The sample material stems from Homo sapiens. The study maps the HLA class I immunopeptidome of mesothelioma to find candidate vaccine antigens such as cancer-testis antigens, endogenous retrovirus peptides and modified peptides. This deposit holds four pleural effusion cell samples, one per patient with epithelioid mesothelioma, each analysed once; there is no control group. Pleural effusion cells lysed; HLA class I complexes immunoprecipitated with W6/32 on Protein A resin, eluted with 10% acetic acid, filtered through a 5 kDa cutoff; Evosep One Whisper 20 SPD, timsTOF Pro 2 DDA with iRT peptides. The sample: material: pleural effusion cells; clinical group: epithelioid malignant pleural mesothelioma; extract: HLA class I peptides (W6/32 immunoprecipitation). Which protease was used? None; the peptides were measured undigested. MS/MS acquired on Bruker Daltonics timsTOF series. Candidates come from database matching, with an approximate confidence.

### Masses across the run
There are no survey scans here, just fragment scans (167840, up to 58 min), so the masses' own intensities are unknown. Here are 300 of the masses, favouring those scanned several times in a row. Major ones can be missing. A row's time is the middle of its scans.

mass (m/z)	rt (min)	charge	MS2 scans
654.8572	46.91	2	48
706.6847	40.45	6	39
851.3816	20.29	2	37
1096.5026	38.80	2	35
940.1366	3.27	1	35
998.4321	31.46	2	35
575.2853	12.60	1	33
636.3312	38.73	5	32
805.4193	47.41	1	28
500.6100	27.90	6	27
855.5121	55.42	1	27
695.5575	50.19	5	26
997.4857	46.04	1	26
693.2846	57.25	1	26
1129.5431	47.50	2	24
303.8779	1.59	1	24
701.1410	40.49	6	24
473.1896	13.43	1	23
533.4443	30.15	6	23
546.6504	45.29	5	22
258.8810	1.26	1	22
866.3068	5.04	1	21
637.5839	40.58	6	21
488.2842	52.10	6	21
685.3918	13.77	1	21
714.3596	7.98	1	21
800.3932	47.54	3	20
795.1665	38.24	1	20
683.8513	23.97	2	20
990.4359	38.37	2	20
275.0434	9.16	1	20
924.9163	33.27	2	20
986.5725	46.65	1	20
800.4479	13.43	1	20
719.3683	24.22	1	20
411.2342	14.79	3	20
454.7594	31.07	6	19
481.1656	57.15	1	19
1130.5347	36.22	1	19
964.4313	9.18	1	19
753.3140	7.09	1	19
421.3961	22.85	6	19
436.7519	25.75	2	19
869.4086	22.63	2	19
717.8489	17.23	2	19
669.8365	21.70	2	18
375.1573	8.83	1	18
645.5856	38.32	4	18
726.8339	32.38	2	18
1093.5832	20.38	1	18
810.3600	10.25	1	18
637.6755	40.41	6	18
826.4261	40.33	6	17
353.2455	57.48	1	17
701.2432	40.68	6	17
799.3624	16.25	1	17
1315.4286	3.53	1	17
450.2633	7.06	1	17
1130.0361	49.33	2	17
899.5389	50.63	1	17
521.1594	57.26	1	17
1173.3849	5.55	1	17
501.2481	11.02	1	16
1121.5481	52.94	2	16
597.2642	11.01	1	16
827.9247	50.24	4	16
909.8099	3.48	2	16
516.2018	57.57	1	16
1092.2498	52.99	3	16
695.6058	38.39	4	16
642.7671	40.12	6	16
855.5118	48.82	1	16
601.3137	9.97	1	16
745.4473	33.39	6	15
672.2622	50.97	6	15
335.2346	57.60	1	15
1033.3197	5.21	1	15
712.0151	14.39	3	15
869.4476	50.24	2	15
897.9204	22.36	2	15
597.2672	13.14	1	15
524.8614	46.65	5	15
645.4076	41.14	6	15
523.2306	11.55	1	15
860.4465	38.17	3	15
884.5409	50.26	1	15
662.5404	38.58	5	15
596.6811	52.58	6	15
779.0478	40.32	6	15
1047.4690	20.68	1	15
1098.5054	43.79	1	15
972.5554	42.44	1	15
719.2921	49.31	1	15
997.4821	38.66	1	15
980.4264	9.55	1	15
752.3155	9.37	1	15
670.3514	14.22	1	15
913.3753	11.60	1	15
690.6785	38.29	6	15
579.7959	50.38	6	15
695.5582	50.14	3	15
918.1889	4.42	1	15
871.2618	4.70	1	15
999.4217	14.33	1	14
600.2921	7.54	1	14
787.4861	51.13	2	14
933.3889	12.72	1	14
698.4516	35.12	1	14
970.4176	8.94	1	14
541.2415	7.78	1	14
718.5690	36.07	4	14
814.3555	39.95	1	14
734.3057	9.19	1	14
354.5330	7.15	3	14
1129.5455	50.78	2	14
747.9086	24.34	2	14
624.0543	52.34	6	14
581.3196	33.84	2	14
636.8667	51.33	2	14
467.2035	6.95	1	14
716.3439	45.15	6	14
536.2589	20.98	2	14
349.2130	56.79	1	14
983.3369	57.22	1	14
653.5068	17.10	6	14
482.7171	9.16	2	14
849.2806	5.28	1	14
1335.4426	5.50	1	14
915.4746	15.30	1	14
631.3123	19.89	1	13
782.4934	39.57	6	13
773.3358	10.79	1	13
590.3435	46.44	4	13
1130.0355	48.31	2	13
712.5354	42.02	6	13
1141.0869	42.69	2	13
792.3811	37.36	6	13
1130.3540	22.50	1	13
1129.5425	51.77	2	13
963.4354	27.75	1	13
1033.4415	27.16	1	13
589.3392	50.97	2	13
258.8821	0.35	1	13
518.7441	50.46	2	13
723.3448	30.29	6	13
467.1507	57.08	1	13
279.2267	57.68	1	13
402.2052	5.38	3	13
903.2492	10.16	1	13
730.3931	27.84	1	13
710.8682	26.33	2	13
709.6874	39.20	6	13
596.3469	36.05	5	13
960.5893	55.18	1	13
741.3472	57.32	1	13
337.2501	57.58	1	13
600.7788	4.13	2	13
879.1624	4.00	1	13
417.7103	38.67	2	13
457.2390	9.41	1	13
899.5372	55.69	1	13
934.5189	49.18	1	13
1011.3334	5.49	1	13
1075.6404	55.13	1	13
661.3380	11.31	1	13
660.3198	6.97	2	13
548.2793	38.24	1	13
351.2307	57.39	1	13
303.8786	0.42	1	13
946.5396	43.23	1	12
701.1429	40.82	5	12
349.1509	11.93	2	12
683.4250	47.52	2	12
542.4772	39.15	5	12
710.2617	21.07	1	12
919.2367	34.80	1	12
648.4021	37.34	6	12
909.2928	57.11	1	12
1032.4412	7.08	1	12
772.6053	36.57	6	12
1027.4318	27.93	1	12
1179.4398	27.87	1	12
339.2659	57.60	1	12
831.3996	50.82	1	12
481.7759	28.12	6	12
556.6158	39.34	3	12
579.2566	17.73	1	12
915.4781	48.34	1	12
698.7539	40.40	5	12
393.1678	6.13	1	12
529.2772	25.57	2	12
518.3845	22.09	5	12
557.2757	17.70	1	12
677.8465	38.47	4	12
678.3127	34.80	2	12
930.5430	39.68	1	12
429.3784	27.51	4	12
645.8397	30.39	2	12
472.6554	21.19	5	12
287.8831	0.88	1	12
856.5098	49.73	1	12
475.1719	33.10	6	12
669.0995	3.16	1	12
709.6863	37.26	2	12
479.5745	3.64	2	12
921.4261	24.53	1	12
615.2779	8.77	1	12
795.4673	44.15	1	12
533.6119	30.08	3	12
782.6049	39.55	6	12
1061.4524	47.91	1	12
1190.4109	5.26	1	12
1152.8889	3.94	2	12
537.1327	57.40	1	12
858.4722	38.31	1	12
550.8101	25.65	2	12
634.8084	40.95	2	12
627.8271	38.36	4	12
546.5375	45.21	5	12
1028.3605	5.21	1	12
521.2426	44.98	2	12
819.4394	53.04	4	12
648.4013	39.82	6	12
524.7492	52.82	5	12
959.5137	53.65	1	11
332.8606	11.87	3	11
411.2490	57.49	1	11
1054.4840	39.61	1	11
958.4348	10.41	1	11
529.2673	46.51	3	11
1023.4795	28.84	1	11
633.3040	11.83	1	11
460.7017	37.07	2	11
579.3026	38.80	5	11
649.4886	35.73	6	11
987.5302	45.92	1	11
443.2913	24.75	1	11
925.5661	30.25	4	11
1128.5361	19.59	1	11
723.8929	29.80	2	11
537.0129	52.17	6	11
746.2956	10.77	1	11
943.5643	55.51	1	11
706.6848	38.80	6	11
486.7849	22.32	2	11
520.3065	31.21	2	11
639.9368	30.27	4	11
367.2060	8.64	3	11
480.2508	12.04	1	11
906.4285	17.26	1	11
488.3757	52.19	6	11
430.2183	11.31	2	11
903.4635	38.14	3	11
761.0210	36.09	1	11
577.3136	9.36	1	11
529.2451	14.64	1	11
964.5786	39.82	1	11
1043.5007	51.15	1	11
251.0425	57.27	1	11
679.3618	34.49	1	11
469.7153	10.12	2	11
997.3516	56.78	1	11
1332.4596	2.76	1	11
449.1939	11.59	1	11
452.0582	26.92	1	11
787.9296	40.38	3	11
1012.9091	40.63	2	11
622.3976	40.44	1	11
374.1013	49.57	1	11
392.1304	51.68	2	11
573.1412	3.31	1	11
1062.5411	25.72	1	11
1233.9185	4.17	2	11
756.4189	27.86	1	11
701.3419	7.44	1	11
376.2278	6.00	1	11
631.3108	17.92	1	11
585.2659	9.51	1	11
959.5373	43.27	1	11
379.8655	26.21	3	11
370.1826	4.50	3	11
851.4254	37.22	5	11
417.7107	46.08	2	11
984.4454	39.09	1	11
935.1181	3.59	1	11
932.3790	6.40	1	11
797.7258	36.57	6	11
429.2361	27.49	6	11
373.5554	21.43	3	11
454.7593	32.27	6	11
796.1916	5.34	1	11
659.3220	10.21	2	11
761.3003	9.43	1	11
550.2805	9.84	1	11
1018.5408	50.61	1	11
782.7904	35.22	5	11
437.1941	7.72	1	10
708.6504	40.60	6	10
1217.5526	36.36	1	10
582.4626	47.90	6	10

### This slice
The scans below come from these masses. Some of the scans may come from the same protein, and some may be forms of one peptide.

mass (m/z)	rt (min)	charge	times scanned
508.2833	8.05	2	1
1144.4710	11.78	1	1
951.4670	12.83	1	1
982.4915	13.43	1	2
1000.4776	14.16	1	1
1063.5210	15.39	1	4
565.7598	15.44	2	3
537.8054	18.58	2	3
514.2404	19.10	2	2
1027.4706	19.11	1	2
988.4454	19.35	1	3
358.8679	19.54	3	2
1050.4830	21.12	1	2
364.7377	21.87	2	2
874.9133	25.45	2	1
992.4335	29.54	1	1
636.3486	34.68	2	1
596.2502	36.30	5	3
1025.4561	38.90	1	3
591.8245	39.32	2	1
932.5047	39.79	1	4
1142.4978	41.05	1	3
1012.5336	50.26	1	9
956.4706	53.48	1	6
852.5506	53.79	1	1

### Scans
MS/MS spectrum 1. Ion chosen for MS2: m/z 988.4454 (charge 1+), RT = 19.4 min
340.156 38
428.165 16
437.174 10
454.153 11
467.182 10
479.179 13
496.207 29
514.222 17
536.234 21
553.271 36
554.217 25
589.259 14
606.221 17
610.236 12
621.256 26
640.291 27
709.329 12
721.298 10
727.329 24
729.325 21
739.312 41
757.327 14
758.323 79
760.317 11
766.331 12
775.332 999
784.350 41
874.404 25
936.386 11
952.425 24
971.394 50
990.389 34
Peptide: NVPGNASSGW (secure, 99%)
Fragment matches:
ion	m/z
y6	621.256
y8	775.332
y9	874.404
b6	553.271
b7	640.291
b8	727.329
b9	784.350
y8-H2O	757.327
y8-NH3	758.323
b6-NH3	536.234
b8-H2O	709.329
b9-H2O	766.331
prec-NH3	971.394
internal-PGNA	340.156
internal-PGNASS	514.222

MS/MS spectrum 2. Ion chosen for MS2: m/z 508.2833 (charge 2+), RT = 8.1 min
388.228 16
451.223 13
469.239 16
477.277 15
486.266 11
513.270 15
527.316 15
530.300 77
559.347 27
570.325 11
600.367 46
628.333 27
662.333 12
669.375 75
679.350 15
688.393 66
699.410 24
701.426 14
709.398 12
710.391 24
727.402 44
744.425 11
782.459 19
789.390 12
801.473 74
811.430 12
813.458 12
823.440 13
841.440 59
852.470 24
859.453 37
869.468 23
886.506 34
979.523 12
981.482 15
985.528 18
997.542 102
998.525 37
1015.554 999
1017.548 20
Peptide: ESIRAAVNR (secure, 99%)
Fragment matches:
ion	m/z
y3	388.228
y5	530.300
y8	886.506
b4	486.266
b6	628.333
b7	727.402
b8	841.440
y5-NH3	513.270
y6-NH3	669.375
y7-NH3	782.459
y8-NH3	869.468
b4-NH3	469.239
b7-H2O	709.398
b7-NH3	710.391
b8-H2O	823.440
a7	699.410
a8	813.458
prec	1015.554

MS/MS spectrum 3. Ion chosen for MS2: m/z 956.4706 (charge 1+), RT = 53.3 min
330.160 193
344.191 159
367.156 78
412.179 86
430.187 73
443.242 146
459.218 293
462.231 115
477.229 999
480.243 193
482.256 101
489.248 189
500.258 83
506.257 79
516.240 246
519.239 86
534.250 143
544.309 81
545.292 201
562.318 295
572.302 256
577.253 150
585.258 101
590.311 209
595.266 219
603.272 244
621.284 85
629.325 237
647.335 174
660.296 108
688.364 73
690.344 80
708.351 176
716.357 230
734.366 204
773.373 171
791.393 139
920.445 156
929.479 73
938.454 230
Peptide: FTIDLGSGF (secure, 99%)
Fragment matches:
ion	m/z
y4	367.156
y5	480.243
y6	595.266
y7	708.351
b4	477.229
b5	590.311
b6	647.335
b7	734.366
b8	791.393
y5-H2O	462.231
y6-H2O	577.253
y7-H2O	690.344
b4-H2O	459.218
b5-H2O	572.302
b6-H2O	629.325
b7-H2O	716.357
b8-H2O	773.373
a5	562.318
prec-H2O	938.454
internal-TID	330.160
internal-TIDL	443.242

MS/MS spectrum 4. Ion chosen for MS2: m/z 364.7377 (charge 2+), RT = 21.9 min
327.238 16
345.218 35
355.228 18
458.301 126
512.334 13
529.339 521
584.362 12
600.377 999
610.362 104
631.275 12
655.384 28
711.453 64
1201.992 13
Peptide: no confident match

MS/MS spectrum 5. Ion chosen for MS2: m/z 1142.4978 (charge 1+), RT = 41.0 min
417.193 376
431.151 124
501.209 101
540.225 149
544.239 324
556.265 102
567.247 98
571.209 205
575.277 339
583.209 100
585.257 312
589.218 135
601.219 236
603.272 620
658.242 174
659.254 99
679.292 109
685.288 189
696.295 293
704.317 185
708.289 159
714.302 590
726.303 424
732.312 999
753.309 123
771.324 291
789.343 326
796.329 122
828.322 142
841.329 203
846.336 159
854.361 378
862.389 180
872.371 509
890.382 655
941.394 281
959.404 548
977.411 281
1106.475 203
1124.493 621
Peptide: STIDWEGTSF (secure, 99%)
Fragment matches:
ion	m/z
y5	540.225
y6	726.303
y7	841.329
b4	417.193
b5	603.272
b6	732.312
b8	890.382
b9	977.411
y6-H2O	708.289
b5-H2O	585.257
b6-H2O	714.302
b7-H2O	771.324
b8-H2O	872.371
b9-H2O	959.404
a5	575.277
a6	704.317
a8	862.389
internal-DWE	431.151
internal-IDWE	544.239

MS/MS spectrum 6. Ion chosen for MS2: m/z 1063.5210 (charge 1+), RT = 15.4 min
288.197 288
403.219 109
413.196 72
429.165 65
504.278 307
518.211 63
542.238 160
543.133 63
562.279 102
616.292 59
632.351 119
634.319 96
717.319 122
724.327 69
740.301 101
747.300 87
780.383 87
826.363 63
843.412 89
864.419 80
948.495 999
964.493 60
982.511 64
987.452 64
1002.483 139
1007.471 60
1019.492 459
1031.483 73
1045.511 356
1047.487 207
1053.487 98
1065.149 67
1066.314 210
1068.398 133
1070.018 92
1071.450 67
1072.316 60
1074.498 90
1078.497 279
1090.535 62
Peptide: DTITETDLR (secure, 98%)
Fragment matches:
ion	m/z
y2	288.197
y3	403.219
y4	504.278
y8	948.495
y5-NH3	616.292
y6-NH3	717.319
b4-H2O	413.196
b5-H2O	542.238
prec-H2O	1045.511

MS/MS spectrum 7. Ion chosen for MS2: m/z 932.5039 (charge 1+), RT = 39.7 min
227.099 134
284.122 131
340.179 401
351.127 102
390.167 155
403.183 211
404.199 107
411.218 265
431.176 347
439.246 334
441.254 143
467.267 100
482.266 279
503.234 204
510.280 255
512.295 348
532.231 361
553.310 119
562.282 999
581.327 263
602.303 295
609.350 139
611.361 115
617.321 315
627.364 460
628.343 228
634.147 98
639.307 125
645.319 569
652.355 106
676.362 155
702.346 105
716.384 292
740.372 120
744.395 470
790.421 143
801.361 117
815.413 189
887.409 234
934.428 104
Peptide: AAYPEIVAV (secure, 99%)
Fragment matches:
ion	m/z
y6	627.364
y7	790.421
b4	403.183
b5	532.231
b6	645.319
b7	744.395
b8	815.413
y5-H2O	512.295
y6-H2O	609.350
a6	617.321
a7	716.384
internal-PEI	340.179
internal-PEIV	439.246
internal-YPEI	503.234
internal-PEIVA	510.280

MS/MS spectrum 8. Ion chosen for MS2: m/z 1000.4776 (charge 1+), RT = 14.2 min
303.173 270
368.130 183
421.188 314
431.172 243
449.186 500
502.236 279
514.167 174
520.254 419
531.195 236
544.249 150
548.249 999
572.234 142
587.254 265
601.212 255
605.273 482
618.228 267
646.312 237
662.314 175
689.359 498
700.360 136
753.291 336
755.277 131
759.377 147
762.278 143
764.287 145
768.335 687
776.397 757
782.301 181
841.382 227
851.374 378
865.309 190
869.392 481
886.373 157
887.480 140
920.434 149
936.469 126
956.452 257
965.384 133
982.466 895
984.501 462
Peptide: SHSHVGYTL (secure, 99%)
Fragment matches:
ion	m/z
y6	689.359
y7	776.397
b4	449.186
b5	548.249
b6	605.273
b7	768.335
b8	869.392
b4-H2O	431.172
b6-H2O	587.254
b8-H2O	851.374
a4	421.188
a5	520.254
a8	841.382
prec-H2O	982.466

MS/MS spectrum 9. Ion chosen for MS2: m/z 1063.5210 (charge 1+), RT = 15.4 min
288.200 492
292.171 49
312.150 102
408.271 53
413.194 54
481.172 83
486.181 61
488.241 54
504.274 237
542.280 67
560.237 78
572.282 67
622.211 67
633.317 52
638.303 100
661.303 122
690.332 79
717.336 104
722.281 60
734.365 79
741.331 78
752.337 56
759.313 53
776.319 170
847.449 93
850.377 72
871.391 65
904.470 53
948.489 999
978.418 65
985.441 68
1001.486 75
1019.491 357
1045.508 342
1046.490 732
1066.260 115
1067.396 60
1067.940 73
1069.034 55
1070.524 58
The same precursor as scan 6 and at about the same time. The peaks in common include that scan's y2, y4 and y8.
Peptide: DTITETDLR (secure, 99%)
Fragment matches:
ion	m/z
y2	288.200
y4	504.274
y5	633.317
y6	734.365
y7	847.449
y8	948.489
b6	661.303
b7	776.319
y6-NH3	717.336
b4-H2O	413.194
b8-H2O	871.391
prec-H2O	1045.508
prec-NH3	1046.490

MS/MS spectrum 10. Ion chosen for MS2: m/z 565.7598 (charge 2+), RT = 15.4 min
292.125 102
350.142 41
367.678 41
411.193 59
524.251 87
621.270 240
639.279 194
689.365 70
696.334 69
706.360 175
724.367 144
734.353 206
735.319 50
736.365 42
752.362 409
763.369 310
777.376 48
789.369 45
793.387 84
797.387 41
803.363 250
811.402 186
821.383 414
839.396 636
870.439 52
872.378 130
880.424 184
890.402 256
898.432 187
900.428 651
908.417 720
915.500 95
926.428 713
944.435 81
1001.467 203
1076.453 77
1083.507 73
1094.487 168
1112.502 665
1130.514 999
Peptide: ETHRDLSSW (secure, 99%)
Fragment matches:
ion	m/z
y2	292.125
y6	763.369
y7	900.428
y8	1001.467
b4	524.251
b5	639.279
b6	752.362
b7	839.396
b8	926.428
b3-H2O	350.142
b5-H2O	621.270
b6-H2O	734.353
b6-NH3	735.319
b6-H2O(2+)	367.678
b7-H2O	821.383
b7-H2O(2+)	411.193
b8-H2O	908.417
a6	724.367
a7	811.402
a8	898.432
prec	1130.514

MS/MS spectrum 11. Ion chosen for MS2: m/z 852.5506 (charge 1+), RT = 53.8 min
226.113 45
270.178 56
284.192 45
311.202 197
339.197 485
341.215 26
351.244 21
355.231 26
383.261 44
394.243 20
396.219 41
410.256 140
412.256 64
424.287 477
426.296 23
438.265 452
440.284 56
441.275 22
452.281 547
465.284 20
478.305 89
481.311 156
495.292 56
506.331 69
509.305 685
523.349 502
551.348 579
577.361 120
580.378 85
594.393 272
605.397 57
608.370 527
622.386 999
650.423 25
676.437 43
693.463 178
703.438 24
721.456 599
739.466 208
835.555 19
Peptide: LPAGIVAVL (secure, 99%)
Fragment matches:
ion	m/z
y8	739.466
b4	339.197
b5	452.281
b6	551.348
b7	622.386
b8	721.456
y3-H2O	284.192
y4-H2O	383.261
b8-H2O	703.438
a4	311.202
a5	424.287
a6	523.349
a7	594.393
a8	693.463
internal-PAG	226.113
internal-GIV	270.178
internal-AGIV	341.215
internal-PAGIV	438.265
internal-PAGIVA	509.305

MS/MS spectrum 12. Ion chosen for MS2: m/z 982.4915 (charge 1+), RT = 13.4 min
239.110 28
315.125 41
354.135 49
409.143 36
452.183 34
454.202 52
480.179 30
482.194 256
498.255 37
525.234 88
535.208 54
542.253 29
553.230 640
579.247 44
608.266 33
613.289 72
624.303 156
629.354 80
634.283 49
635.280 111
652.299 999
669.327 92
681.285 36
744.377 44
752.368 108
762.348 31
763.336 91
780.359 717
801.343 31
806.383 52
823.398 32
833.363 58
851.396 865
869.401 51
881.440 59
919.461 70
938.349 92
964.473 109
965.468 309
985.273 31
Peptide: THDQAVQAL (secure, 99%)
Fragment matches:
ion	m/z
y6	629.354
y7	744.377
y8	881.440
b2	239.110
b3	354.135
b4	482.194
b5	553.230
b6	652.299
b7	780.359
b8	851.396
b5-H2O	535.208
b6-H2O	634.283
b6-NH3	635.280
b7-H2O	762.348
b7-NH3	763.336
b8-H2O	833.363
a4	454.202
a5	525.234
a6	624.303
a7	752.368
a8	823.398
prec-H2O	964.473
prec-NH3	965.468
internal-DQA	315.125
internal-HDQA	452.183

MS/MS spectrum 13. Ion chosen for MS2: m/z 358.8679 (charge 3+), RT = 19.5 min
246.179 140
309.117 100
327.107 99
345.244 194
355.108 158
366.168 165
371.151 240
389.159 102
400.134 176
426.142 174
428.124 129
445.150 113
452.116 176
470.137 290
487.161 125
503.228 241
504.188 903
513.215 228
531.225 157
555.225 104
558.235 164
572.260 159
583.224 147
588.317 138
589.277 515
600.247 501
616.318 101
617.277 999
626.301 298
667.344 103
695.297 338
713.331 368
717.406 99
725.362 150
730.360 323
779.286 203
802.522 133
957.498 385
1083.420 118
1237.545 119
Peptide: NHHDLLVKV (secure, 99%)
Fragment matches:
ion	m/z
y2	246.179
y3	345.244
b3	389.159
b4	504.188
b5	617.277
b6	730.360
b8	957.498
b3-H2O	371.151
b4-NH3	487.161
b5-NH3	600.247
b6-NH3	713.331
a5	589.277
internal-HDL	366.168
internal-HHDL	503.228

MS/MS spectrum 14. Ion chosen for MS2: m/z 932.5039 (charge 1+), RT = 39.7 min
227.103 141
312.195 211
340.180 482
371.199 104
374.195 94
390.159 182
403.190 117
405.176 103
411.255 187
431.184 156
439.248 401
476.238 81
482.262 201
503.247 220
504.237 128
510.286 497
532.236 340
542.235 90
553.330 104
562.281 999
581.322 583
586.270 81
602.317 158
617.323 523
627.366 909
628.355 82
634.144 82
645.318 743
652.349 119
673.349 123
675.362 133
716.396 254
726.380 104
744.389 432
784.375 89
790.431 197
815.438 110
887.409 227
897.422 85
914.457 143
The same precursor as scan 7 and at about the same time. Shared peaks include that scan's b4, b5, b6, b7, y6 and y7.
Peptide: AAYPEIVAV (secure, 99%)
Fragment matches:
ion	m/z
y6	627.366
y7	790.431
b4	403.190
b5	532.236
b6	645.318
b7	744.389
b8	815.438
b7-H2O	726.380
a5	504.237
a6	617.323
a7	716.396
internal-PEI	340.180
internal-YPE	390.159
internal-PEIV	439.248
internal-YPEI	503.247
internal-PEIVA	510.286

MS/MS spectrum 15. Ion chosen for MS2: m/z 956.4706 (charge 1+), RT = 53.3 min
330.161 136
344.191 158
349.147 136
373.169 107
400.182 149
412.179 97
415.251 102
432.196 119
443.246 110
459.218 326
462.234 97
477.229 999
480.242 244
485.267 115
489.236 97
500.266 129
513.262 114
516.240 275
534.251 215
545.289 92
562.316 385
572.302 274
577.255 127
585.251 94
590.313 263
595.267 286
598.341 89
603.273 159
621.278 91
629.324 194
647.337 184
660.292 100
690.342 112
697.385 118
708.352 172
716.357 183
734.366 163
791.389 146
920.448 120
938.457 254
The same precursor as scan 3 and at about the same time. Recurring here: scan 3's b4, b5, b6, b7, b8, y5, y6 and y7.
Peptide: FTIDLGSGF (secure, 99%)
Fragment matches:
ion	m/z
y5	480.242
y6	595.267
y7	708.352
b4	477.229
b5	590.313
b6	647.337
b7	734.366
b8	791.389
y4-H2O	349.147
y5-H2O	462.234
y6-H2O	577.255
y7-H2O	690.342
b4-H2O	459.218
b5-H2O	572.302
b6-H2O	629.324
b7-H2O	716.357
a5	562.316
prec-H2O	938.457
internal-TID	330.161
internal-DLGS	373.169
internal-TIDL	443.246

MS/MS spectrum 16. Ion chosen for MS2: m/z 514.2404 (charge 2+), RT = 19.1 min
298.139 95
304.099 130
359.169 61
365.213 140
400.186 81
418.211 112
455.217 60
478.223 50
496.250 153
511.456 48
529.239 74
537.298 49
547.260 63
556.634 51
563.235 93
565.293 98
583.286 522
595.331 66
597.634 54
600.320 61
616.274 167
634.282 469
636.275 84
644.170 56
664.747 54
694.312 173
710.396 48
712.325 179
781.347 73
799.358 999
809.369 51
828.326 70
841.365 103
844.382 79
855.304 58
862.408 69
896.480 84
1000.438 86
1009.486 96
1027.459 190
Peptide: EVSESMKAF (secure, 99%)
Fragment matches:
ion	m/z
y3	365.213
y4	496.250
y5	583.286
y6	712.325
y7	799.358
y7(2+)	400.186
b8	862.408
y5-H2O	565.293
y6-H2O	694.312
y7-H2O	781.347
b3-H2O	298.139
b8-H2O	844.382
prec	1027.459
internal-SMKA	418.211

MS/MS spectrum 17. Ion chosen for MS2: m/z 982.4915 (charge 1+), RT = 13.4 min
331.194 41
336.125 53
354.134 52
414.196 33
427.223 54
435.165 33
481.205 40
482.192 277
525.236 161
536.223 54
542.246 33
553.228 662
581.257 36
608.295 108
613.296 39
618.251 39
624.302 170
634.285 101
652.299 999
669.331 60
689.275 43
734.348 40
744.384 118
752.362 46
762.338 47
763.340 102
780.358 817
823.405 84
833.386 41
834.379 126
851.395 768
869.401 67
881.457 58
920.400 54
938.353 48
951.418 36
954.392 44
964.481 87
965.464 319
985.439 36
Same precursor as scan 12 and at about the same time. The peaks in common include scan 12's b3, b4, b5, b6, b7, b8 and y7.
Peptide: THDQAVQAL (secure, 99%)
Fragment matches:
ion	m/z
y3	331.194
y7	744.384
b3	354.134
b4	482.192
b5	553.228
b6	652.299
b7	780.358
b8	851.395
b6-H2O	634.285
b7-H2O	762.338
b7-NH3	763.340
b8-H2O	833.386
b8-NH3	834.379
a5	525.236
a6	624.302
a7	752.362
a8	823.405
prec-H2O	964.481
prec-NH3	965.464
internal-DQAV	414.196
internal-QAVQ	427.223

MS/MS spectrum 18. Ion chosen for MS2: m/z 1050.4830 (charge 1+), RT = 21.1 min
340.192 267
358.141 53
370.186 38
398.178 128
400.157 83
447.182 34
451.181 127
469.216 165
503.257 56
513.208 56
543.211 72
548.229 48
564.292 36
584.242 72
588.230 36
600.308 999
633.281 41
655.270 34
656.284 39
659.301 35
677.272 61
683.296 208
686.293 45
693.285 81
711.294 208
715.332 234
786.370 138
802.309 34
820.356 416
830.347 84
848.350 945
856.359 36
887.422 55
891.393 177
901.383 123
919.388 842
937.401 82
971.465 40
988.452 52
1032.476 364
Peptide: YTADPYHAL (secure, 99%)
Fragment matches:
ion	m/z
y3	340.192
y4	503.257
y5	600.308
y6	715.332
y7	786.370
y8	887.422
b4	451.181
b5	548.229
b6	711.294
b7	848.350
b8	919.388
b6-H2O	693.285
b7-H2O	830.347
b8-H2O	901.383
a6	683.296
a7	820.356
a8	891.393
prec-H2O	1032.476
internal-PYH	398.178
internal-ADPY	447.182
internal-PYHA	469.216
internal-DPYH	513.208

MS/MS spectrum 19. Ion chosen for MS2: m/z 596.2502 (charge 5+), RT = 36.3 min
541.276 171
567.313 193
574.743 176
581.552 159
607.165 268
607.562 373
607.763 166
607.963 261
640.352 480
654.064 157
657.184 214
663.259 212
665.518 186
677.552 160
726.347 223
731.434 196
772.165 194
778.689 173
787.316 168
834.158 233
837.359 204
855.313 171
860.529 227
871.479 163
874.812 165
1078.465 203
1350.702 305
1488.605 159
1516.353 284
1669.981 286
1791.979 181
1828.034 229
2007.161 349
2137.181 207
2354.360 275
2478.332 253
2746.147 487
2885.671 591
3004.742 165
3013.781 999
Peptide: unidentified

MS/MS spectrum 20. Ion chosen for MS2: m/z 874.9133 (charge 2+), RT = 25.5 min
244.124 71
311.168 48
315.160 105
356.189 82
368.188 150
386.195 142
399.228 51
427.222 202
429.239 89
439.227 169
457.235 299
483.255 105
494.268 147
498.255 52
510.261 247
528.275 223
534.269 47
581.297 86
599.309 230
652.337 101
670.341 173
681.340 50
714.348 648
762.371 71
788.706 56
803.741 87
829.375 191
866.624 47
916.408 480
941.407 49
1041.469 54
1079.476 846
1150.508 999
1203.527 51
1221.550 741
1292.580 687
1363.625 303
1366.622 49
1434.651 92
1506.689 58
Peptide: TAAAAAAAAYSDGYGRVY (secure, 99%)
Fragment matches:
ion	m/z
y4	494.268
y6	714.348
y7	829.375
y8	916.408
y9	1079.476
y10	1150.508
y11	1221.550
y12	1292.580
y13	1363.625
y14	1434.651
b3	244.124
b4	315.160
b5	386.195
b6	457.235
b7	528.275
b8	599.309
b9	670.341
y11-H2O	1203.527
b5-H2O	368.188
b6-H2O	439.227
b7-H2O	510.261
b8-H2O	581.297
b9-H2O	652.337
a6	429.239

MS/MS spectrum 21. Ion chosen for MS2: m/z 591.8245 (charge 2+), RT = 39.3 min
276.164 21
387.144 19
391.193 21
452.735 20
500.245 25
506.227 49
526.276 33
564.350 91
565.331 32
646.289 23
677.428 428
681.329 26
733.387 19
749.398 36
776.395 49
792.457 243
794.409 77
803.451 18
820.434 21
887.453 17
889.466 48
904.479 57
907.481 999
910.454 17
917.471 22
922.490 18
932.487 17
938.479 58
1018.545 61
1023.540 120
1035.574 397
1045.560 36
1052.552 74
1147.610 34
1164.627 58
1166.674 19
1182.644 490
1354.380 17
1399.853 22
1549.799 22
Peptide: FKDDIRYLL (secure, 99%)
Fragment matches:
ion	m/z
y4	564.350
y5	677.428
y6	792.457
y7	907.481
y8	1035.574
b2	276.164
b3	391.193
b4	506.227
b7	938.479
b8(2+)	526.276
y7-H2O	889.466
y8-NH3	1018.545
prec	1182.644
internal-DDIR	500.245

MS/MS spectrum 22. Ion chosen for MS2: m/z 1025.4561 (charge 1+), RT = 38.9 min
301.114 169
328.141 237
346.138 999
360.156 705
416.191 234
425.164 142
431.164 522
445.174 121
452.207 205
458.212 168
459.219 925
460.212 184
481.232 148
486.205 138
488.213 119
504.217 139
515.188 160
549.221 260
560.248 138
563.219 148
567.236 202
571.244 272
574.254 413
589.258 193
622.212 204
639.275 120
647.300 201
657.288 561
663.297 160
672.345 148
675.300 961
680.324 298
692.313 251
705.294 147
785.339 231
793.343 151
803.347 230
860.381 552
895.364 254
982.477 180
Peptide: DVMIDTQGF (secure, 99%)
Fragment matches:
ion	m/z
y4	452.207
y5	567.236
y6	680.324
b3	346.138
b4	459.219
b5	574.254
b6	675.300
b7	803.347
b8	860.381
y5-H2O	549.221
y6-NH3	663.297
y7-H2O	793.343
b6-H2O	657.288
b7-H2O	785.339
a6	647.300
internal-MID	360.156

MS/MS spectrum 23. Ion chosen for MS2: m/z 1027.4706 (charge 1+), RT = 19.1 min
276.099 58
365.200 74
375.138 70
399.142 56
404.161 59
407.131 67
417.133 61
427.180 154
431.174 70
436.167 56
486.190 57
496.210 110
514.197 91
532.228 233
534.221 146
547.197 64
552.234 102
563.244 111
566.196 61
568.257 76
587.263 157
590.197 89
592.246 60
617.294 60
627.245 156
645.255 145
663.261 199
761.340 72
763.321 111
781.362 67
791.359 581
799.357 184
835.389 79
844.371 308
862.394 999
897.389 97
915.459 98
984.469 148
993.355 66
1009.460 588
Peptide: EVSESMKAF (secure, 99%)
Fragment matches:
ion	m/z
y7	799.357
b5	532.228
b6	663.261
b7	791.359
b8	862.394
y7-H2O	781.362
b4-H2O	427.180
b6-H2O	645.255
b8-H2O	844.371
prec-H2O	1009.460

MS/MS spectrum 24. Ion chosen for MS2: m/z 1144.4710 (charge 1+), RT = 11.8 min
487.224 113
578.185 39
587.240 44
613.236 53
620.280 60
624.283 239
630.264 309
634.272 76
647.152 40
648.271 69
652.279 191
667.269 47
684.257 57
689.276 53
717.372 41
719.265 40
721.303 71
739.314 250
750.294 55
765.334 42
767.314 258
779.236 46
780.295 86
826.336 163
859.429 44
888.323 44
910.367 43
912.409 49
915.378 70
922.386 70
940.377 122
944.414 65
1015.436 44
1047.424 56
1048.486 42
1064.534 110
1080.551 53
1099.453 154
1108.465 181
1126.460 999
Peptide: ETFHHSSNW (secure, 99%)
Fragment matches:
ion	m/z
y5	630.264
y6	767.314
y8	1015.436
b5	652.279
b6	739.314
b7	826.336
b8	940.377
y5-NH3	613.236
y6-NH3	750.294
b5-H2O	634.272
b6-H2O	721.303
b8-H2O	922.386
a5	624.283
prec-H2O	1126.460

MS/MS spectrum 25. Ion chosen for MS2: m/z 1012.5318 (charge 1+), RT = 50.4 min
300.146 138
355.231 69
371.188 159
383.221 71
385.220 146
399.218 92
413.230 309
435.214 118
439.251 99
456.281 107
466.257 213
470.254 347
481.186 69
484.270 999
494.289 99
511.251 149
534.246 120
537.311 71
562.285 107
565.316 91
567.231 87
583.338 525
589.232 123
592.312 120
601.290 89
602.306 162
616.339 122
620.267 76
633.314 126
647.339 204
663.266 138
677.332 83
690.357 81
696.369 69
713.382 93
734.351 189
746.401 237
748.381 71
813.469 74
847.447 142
Peptide: EVAIAVYTF (secure, 99%)
Fragment matches:
ion	m/z
y6	713.382
b4	413.230
b5	484.270
b6	583.338
b7	746.401
b8	847.447
y4-H2O	511.251
b5-H2O	466.257
a5	456.281
internal-VAIA	355.231
internal-AVYT	435.214

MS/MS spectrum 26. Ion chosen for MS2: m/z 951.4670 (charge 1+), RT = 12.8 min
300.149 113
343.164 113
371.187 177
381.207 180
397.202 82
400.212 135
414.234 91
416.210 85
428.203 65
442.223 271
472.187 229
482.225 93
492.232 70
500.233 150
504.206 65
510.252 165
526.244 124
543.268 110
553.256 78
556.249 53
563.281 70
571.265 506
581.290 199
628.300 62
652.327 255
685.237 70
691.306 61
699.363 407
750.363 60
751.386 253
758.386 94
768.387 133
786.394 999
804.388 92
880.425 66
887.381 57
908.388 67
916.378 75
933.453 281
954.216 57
Peptide: AEVAAEKSF (secure, 99%)
Fragment matches:
ion	m/z
y3	381.207
y4	510.252
y5	581.290
y6	652.327
y7	751.386
y8	880.425
b3	300.149
b4	371.187
b5	442.223
b6	571.265
b7	699.363
b8	786.394
y4-H2O	492.232
y5-H2O	563.281
b6-H2O	553.256
b8-H2O	768.387
a5	414.234
a6	543.268
a8	758.386
prec-H2O	933.453
internal-AAEK	400.212
internal-AEKS	416.210

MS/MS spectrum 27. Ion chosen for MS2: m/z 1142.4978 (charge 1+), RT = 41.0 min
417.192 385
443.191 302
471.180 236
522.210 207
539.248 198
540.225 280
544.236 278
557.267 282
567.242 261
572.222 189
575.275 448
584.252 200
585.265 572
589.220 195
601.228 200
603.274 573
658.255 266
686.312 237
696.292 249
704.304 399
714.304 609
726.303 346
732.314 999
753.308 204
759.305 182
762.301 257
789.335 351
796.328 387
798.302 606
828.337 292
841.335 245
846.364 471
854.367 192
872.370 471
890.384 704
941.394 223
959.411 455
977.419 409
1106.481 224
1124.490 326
Same precursor as scan 5 and at about the same time. The peaks in common include scan 5's b4, b5, b6, b8, b9, y5, y6 and y7.
Peptide: STIDWEGTSF (secure, 99%)
Fragment matches:
ion	m/z
y5	540.225
y6	726.303
y7	841.335
b4	417.192
b5	603.274
b6	732.314
b7	789.335
b8	890.384
b9	977.419
y5-H2O	522.210
b5-H2O	585.265
b6-H2O	714.304
b8-H2O	872.370
b9-H2O	959.411
a5	575.275
prec-H2O	1124.490
internal-IDWE	544.236

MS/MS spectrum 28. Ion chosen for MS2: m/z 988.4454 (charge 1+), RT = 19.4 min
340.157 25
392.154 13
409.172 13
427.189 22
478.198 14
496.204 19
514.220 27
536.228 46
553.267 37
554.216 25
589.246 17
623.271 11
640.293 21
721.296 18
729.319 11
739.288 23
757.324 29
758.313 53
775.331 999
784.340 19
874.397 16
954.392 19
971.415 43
Same precursor as scan 1 and at about the same time. Recurring here: that scan's b6, b7, b9, y8 and y9.
Peptide: NVPGNASSGW (secure, 99%)
Fragment matches:
ion	m/z
y8	775.331
y9	874.397
b6	553.267
b7	640.293
b9	784.340
y8-H2O	757.324
y8-NH3	758.313
b7-NH3	623.271
prec-NH3	971.415
internal-PGNA	340.157
internal-PGNAS	427.189
internal-PGNASS	514.220

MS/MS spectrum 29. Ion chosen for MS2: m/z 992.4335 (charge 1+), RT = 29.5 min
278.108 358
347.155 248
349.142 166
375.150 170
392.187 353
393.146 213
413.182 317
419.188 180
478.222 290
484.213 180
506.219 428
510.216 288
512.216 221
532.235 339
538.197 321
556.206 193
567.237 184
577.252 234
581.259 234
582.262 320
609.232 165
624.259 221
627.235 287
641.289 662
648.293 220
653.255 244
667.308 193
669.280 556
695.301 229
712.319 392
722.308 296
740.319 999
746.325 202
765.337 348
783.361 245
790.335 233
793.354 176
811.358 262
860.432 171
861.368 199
Peptide: DLYGGYAAY (probable, 85%) or DIYGGYAAY (outside chance, 15%)
These differ only by I and L, which have the same mass.
Fragment matches, assuming the first:
ion	m/z
b3	392.187
b5	506.219
b6	669.280
b7	740.319
b8	811.358
b7-H2O	722.308
b8-H2O	793.354
a5	478.222
a6	641.289
a7	712.319
a8	783.361
internal-YGG	278.108
internal-GGYA	349.142

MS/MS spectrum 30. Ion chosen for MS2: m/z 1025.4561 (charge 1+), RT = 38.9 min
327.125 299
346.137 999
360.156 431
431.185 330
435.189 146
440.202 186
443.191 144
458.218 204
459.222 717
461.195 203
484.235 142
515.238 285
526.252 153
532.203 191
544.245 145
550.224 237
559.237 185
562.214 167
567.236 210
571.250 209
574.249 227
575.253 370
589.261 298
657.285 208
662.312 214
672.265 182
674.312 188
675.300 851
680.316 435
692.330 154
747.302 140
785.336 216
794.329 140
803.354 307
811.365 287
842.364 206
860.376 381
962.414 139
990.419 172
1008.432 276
The same precursor as scan 22 and at about the same time. Recurring here: that scan's b3, b4, b5, b6, b7, b8, y5 and y6.
Peptide: DVMIDTQGF (secure, 99%)
Fragment matches:
ion	m/z
y5	567.236
y6	680.316
y7	811.365
b3	346.137
b4	459.222
b5	574.249
b6	675.300
b7	803.354
b8	860.376
y4-NH3	435.189
y6-H2O	662.312
y7-NH3	794.329
b6-H2O	657.285
b7-H2O	785.336
b8-H2O	842.364
prec-NH3	1008.432
internal-MID	360.156
internal-IDTQ	458.218
internal-MIDT	461.195

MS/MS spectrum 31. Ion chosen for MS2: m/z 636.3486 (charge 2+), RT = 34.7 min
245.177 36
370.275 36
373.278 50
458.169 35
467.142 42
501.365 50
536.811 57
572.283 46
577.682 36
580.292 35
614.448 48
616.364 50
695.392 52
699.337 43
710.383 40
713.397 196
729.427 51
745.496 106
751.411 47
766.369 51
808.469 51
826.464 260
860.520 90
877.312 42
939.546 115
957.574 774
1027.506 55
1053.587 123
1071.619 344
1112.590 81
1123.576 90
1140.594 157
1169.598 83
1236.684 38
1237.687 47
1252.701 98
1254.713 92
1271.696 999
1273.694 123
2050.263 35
Peptide: AENPDMLKKLL (secure, 99%)
Fragment matches:
ion	m/z
y2	245.177
y3	373.278
y4	501.365
y5	614.448
y6	745.496
y7	860.520
y8	957.574
y9	1071.619
b9	1027.506
b10	1140.594
y8-H2O	939.546
y9-H2O	1053.587
b10-NH3	1123.576
a10	1112.590
prec	1271.696
internal-LKK	370.275
internal-NPDM	458.169
internal-PDMLKK	713.397

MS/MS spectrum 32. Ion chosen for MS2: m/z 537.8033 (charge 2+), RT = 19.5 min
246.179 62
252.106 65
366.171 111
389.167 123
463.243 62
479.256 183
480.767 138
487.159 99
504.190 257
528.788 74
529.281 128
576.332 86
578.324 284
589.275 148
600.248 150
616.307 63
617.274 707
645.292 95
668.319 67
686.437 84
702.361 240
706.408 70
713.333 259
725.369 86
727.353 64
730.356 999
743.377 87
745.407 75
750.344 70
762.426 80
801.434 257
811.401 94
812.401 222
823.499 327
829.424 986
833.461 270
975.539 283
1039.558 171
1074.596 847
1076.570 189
The same neutral mass as scan 13, in a different charge state and at about the same time. The peaks in common include scan 13's b3, b4, b5, b6 and y2.
Peptide: NHHDLLVKV (secure, 99%)
Fragment matches:
ion	m/z
y2	246.179
y6	686.437
y7	823.499
b2	252.106
b3	389.167
b4	504.190
b5	617.274
b6	730.356
b7	829.424
b4-NH3	487.159
b5-NH3	600.248
b6-NH3	713.333
b7-NH3	812.401
a5	589.275
a6	702.361
a7	801.434
prec	1074.596
internal-HDL	366.171
internal-HDLL	479.256

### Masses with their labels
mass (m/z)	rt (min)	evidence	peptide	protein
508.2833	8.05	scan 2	ESIRAAVNR	ECD
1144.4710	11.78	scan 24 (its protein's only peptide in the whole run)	ETFHHSSNW	TTF2 (rests on one peptide)
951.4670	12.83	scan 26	AEVAAEKSF	RBM22
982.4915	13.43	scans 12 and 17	THDQAVQAL	SNTB2
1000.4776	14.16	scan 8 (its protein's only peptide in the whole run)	SHSHVGYTL	HSH2D (rests on one peptide)
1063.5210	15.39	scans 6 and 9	DTITETDLR	RBM22
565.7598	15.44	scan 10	ETHRDLSSW	SNTB2
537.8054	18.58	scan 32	NHHDLLVKV	ARMCX2
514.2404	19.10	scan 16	EVSESMKAF	ECD
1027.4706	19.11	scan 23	EVSESMKAF	ECD
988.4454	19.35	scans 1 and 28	NVPGNASSGW	ELAVL1
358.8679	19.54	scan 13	NHHDLLVKV	ARMCX2
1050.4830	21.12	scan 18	YTADPYHAL	RBFOX2
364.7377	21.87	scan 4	unknown	-
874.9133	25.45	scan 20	TAAAAAAAAYSDGYGRVY	RBFOX2
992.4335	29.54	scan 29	DLYGGYAAY	RBFOX2 (or a close relative)
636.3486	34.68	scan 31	AENPDMLKKLL	ARMCX2
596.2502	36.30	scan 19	unknown	-
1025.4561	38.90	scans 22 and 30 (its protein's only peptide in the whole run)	DVMIDTQGF	DDX25 (rests on one peptide)
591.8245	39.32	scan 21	FKDDIRYLL	UBA2
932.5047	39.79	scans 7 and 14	AAYPEIVAV	GEN1
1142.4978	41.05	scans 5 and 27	STIDWEGTSF	GEN1
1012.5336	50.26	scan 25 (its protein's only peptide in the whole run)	EVAIAVYTF	SLC38A7 (rests on one peptide)
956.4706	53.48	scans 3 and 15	FTIDLGSGF	ARMCX2
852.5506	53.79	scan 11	LPAGIVAVL	ECD

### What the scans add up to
- Scans 2, 11, 16 and 23: 3 peptides of Protein ecdysoneless homolog (ECD, O95905). These scans cover residues 185-193, 213-221 and 452-460 of its 644 residues.
- Scans 3, 13, 15, 31 and 32: 3 peptides of Armadillo repeat-containing X-linked protein 2 (ARMCX2, Q7L311). These scans cover residues 61-69, 536-546 and 615-623 of its 632 residues.
- Scans 5, 7, 14 and 27: 2 peptides of Flap endonuclease GEN homolog 1 (GEN1, Q17RS7). These scans cover residues 447-455 and 586-595 of its 908 residues.
- Scans 6, 9 and 26: 2 peptides of Pre-mRNA-splicing factor RBM22 (RBM22, Q9NW64). These scans cover residues 241-249 and 280-288 of its 420 residues.
- Scans 10, 12 and 17: 2 peptides of Beta-2-syntrophin (SNTB2, Q13425). These scans cover residues 175-183 and 420-428 of its 540 residues.
- Scans 18, 20 and 29: 3 peptides of RNA binding protein fox-1 homolog 2 (RBFOX2, O43251). These scans cover residues 320-328 and 340-365 of its 390 residues. 1 of the peptides could also come from a close relative.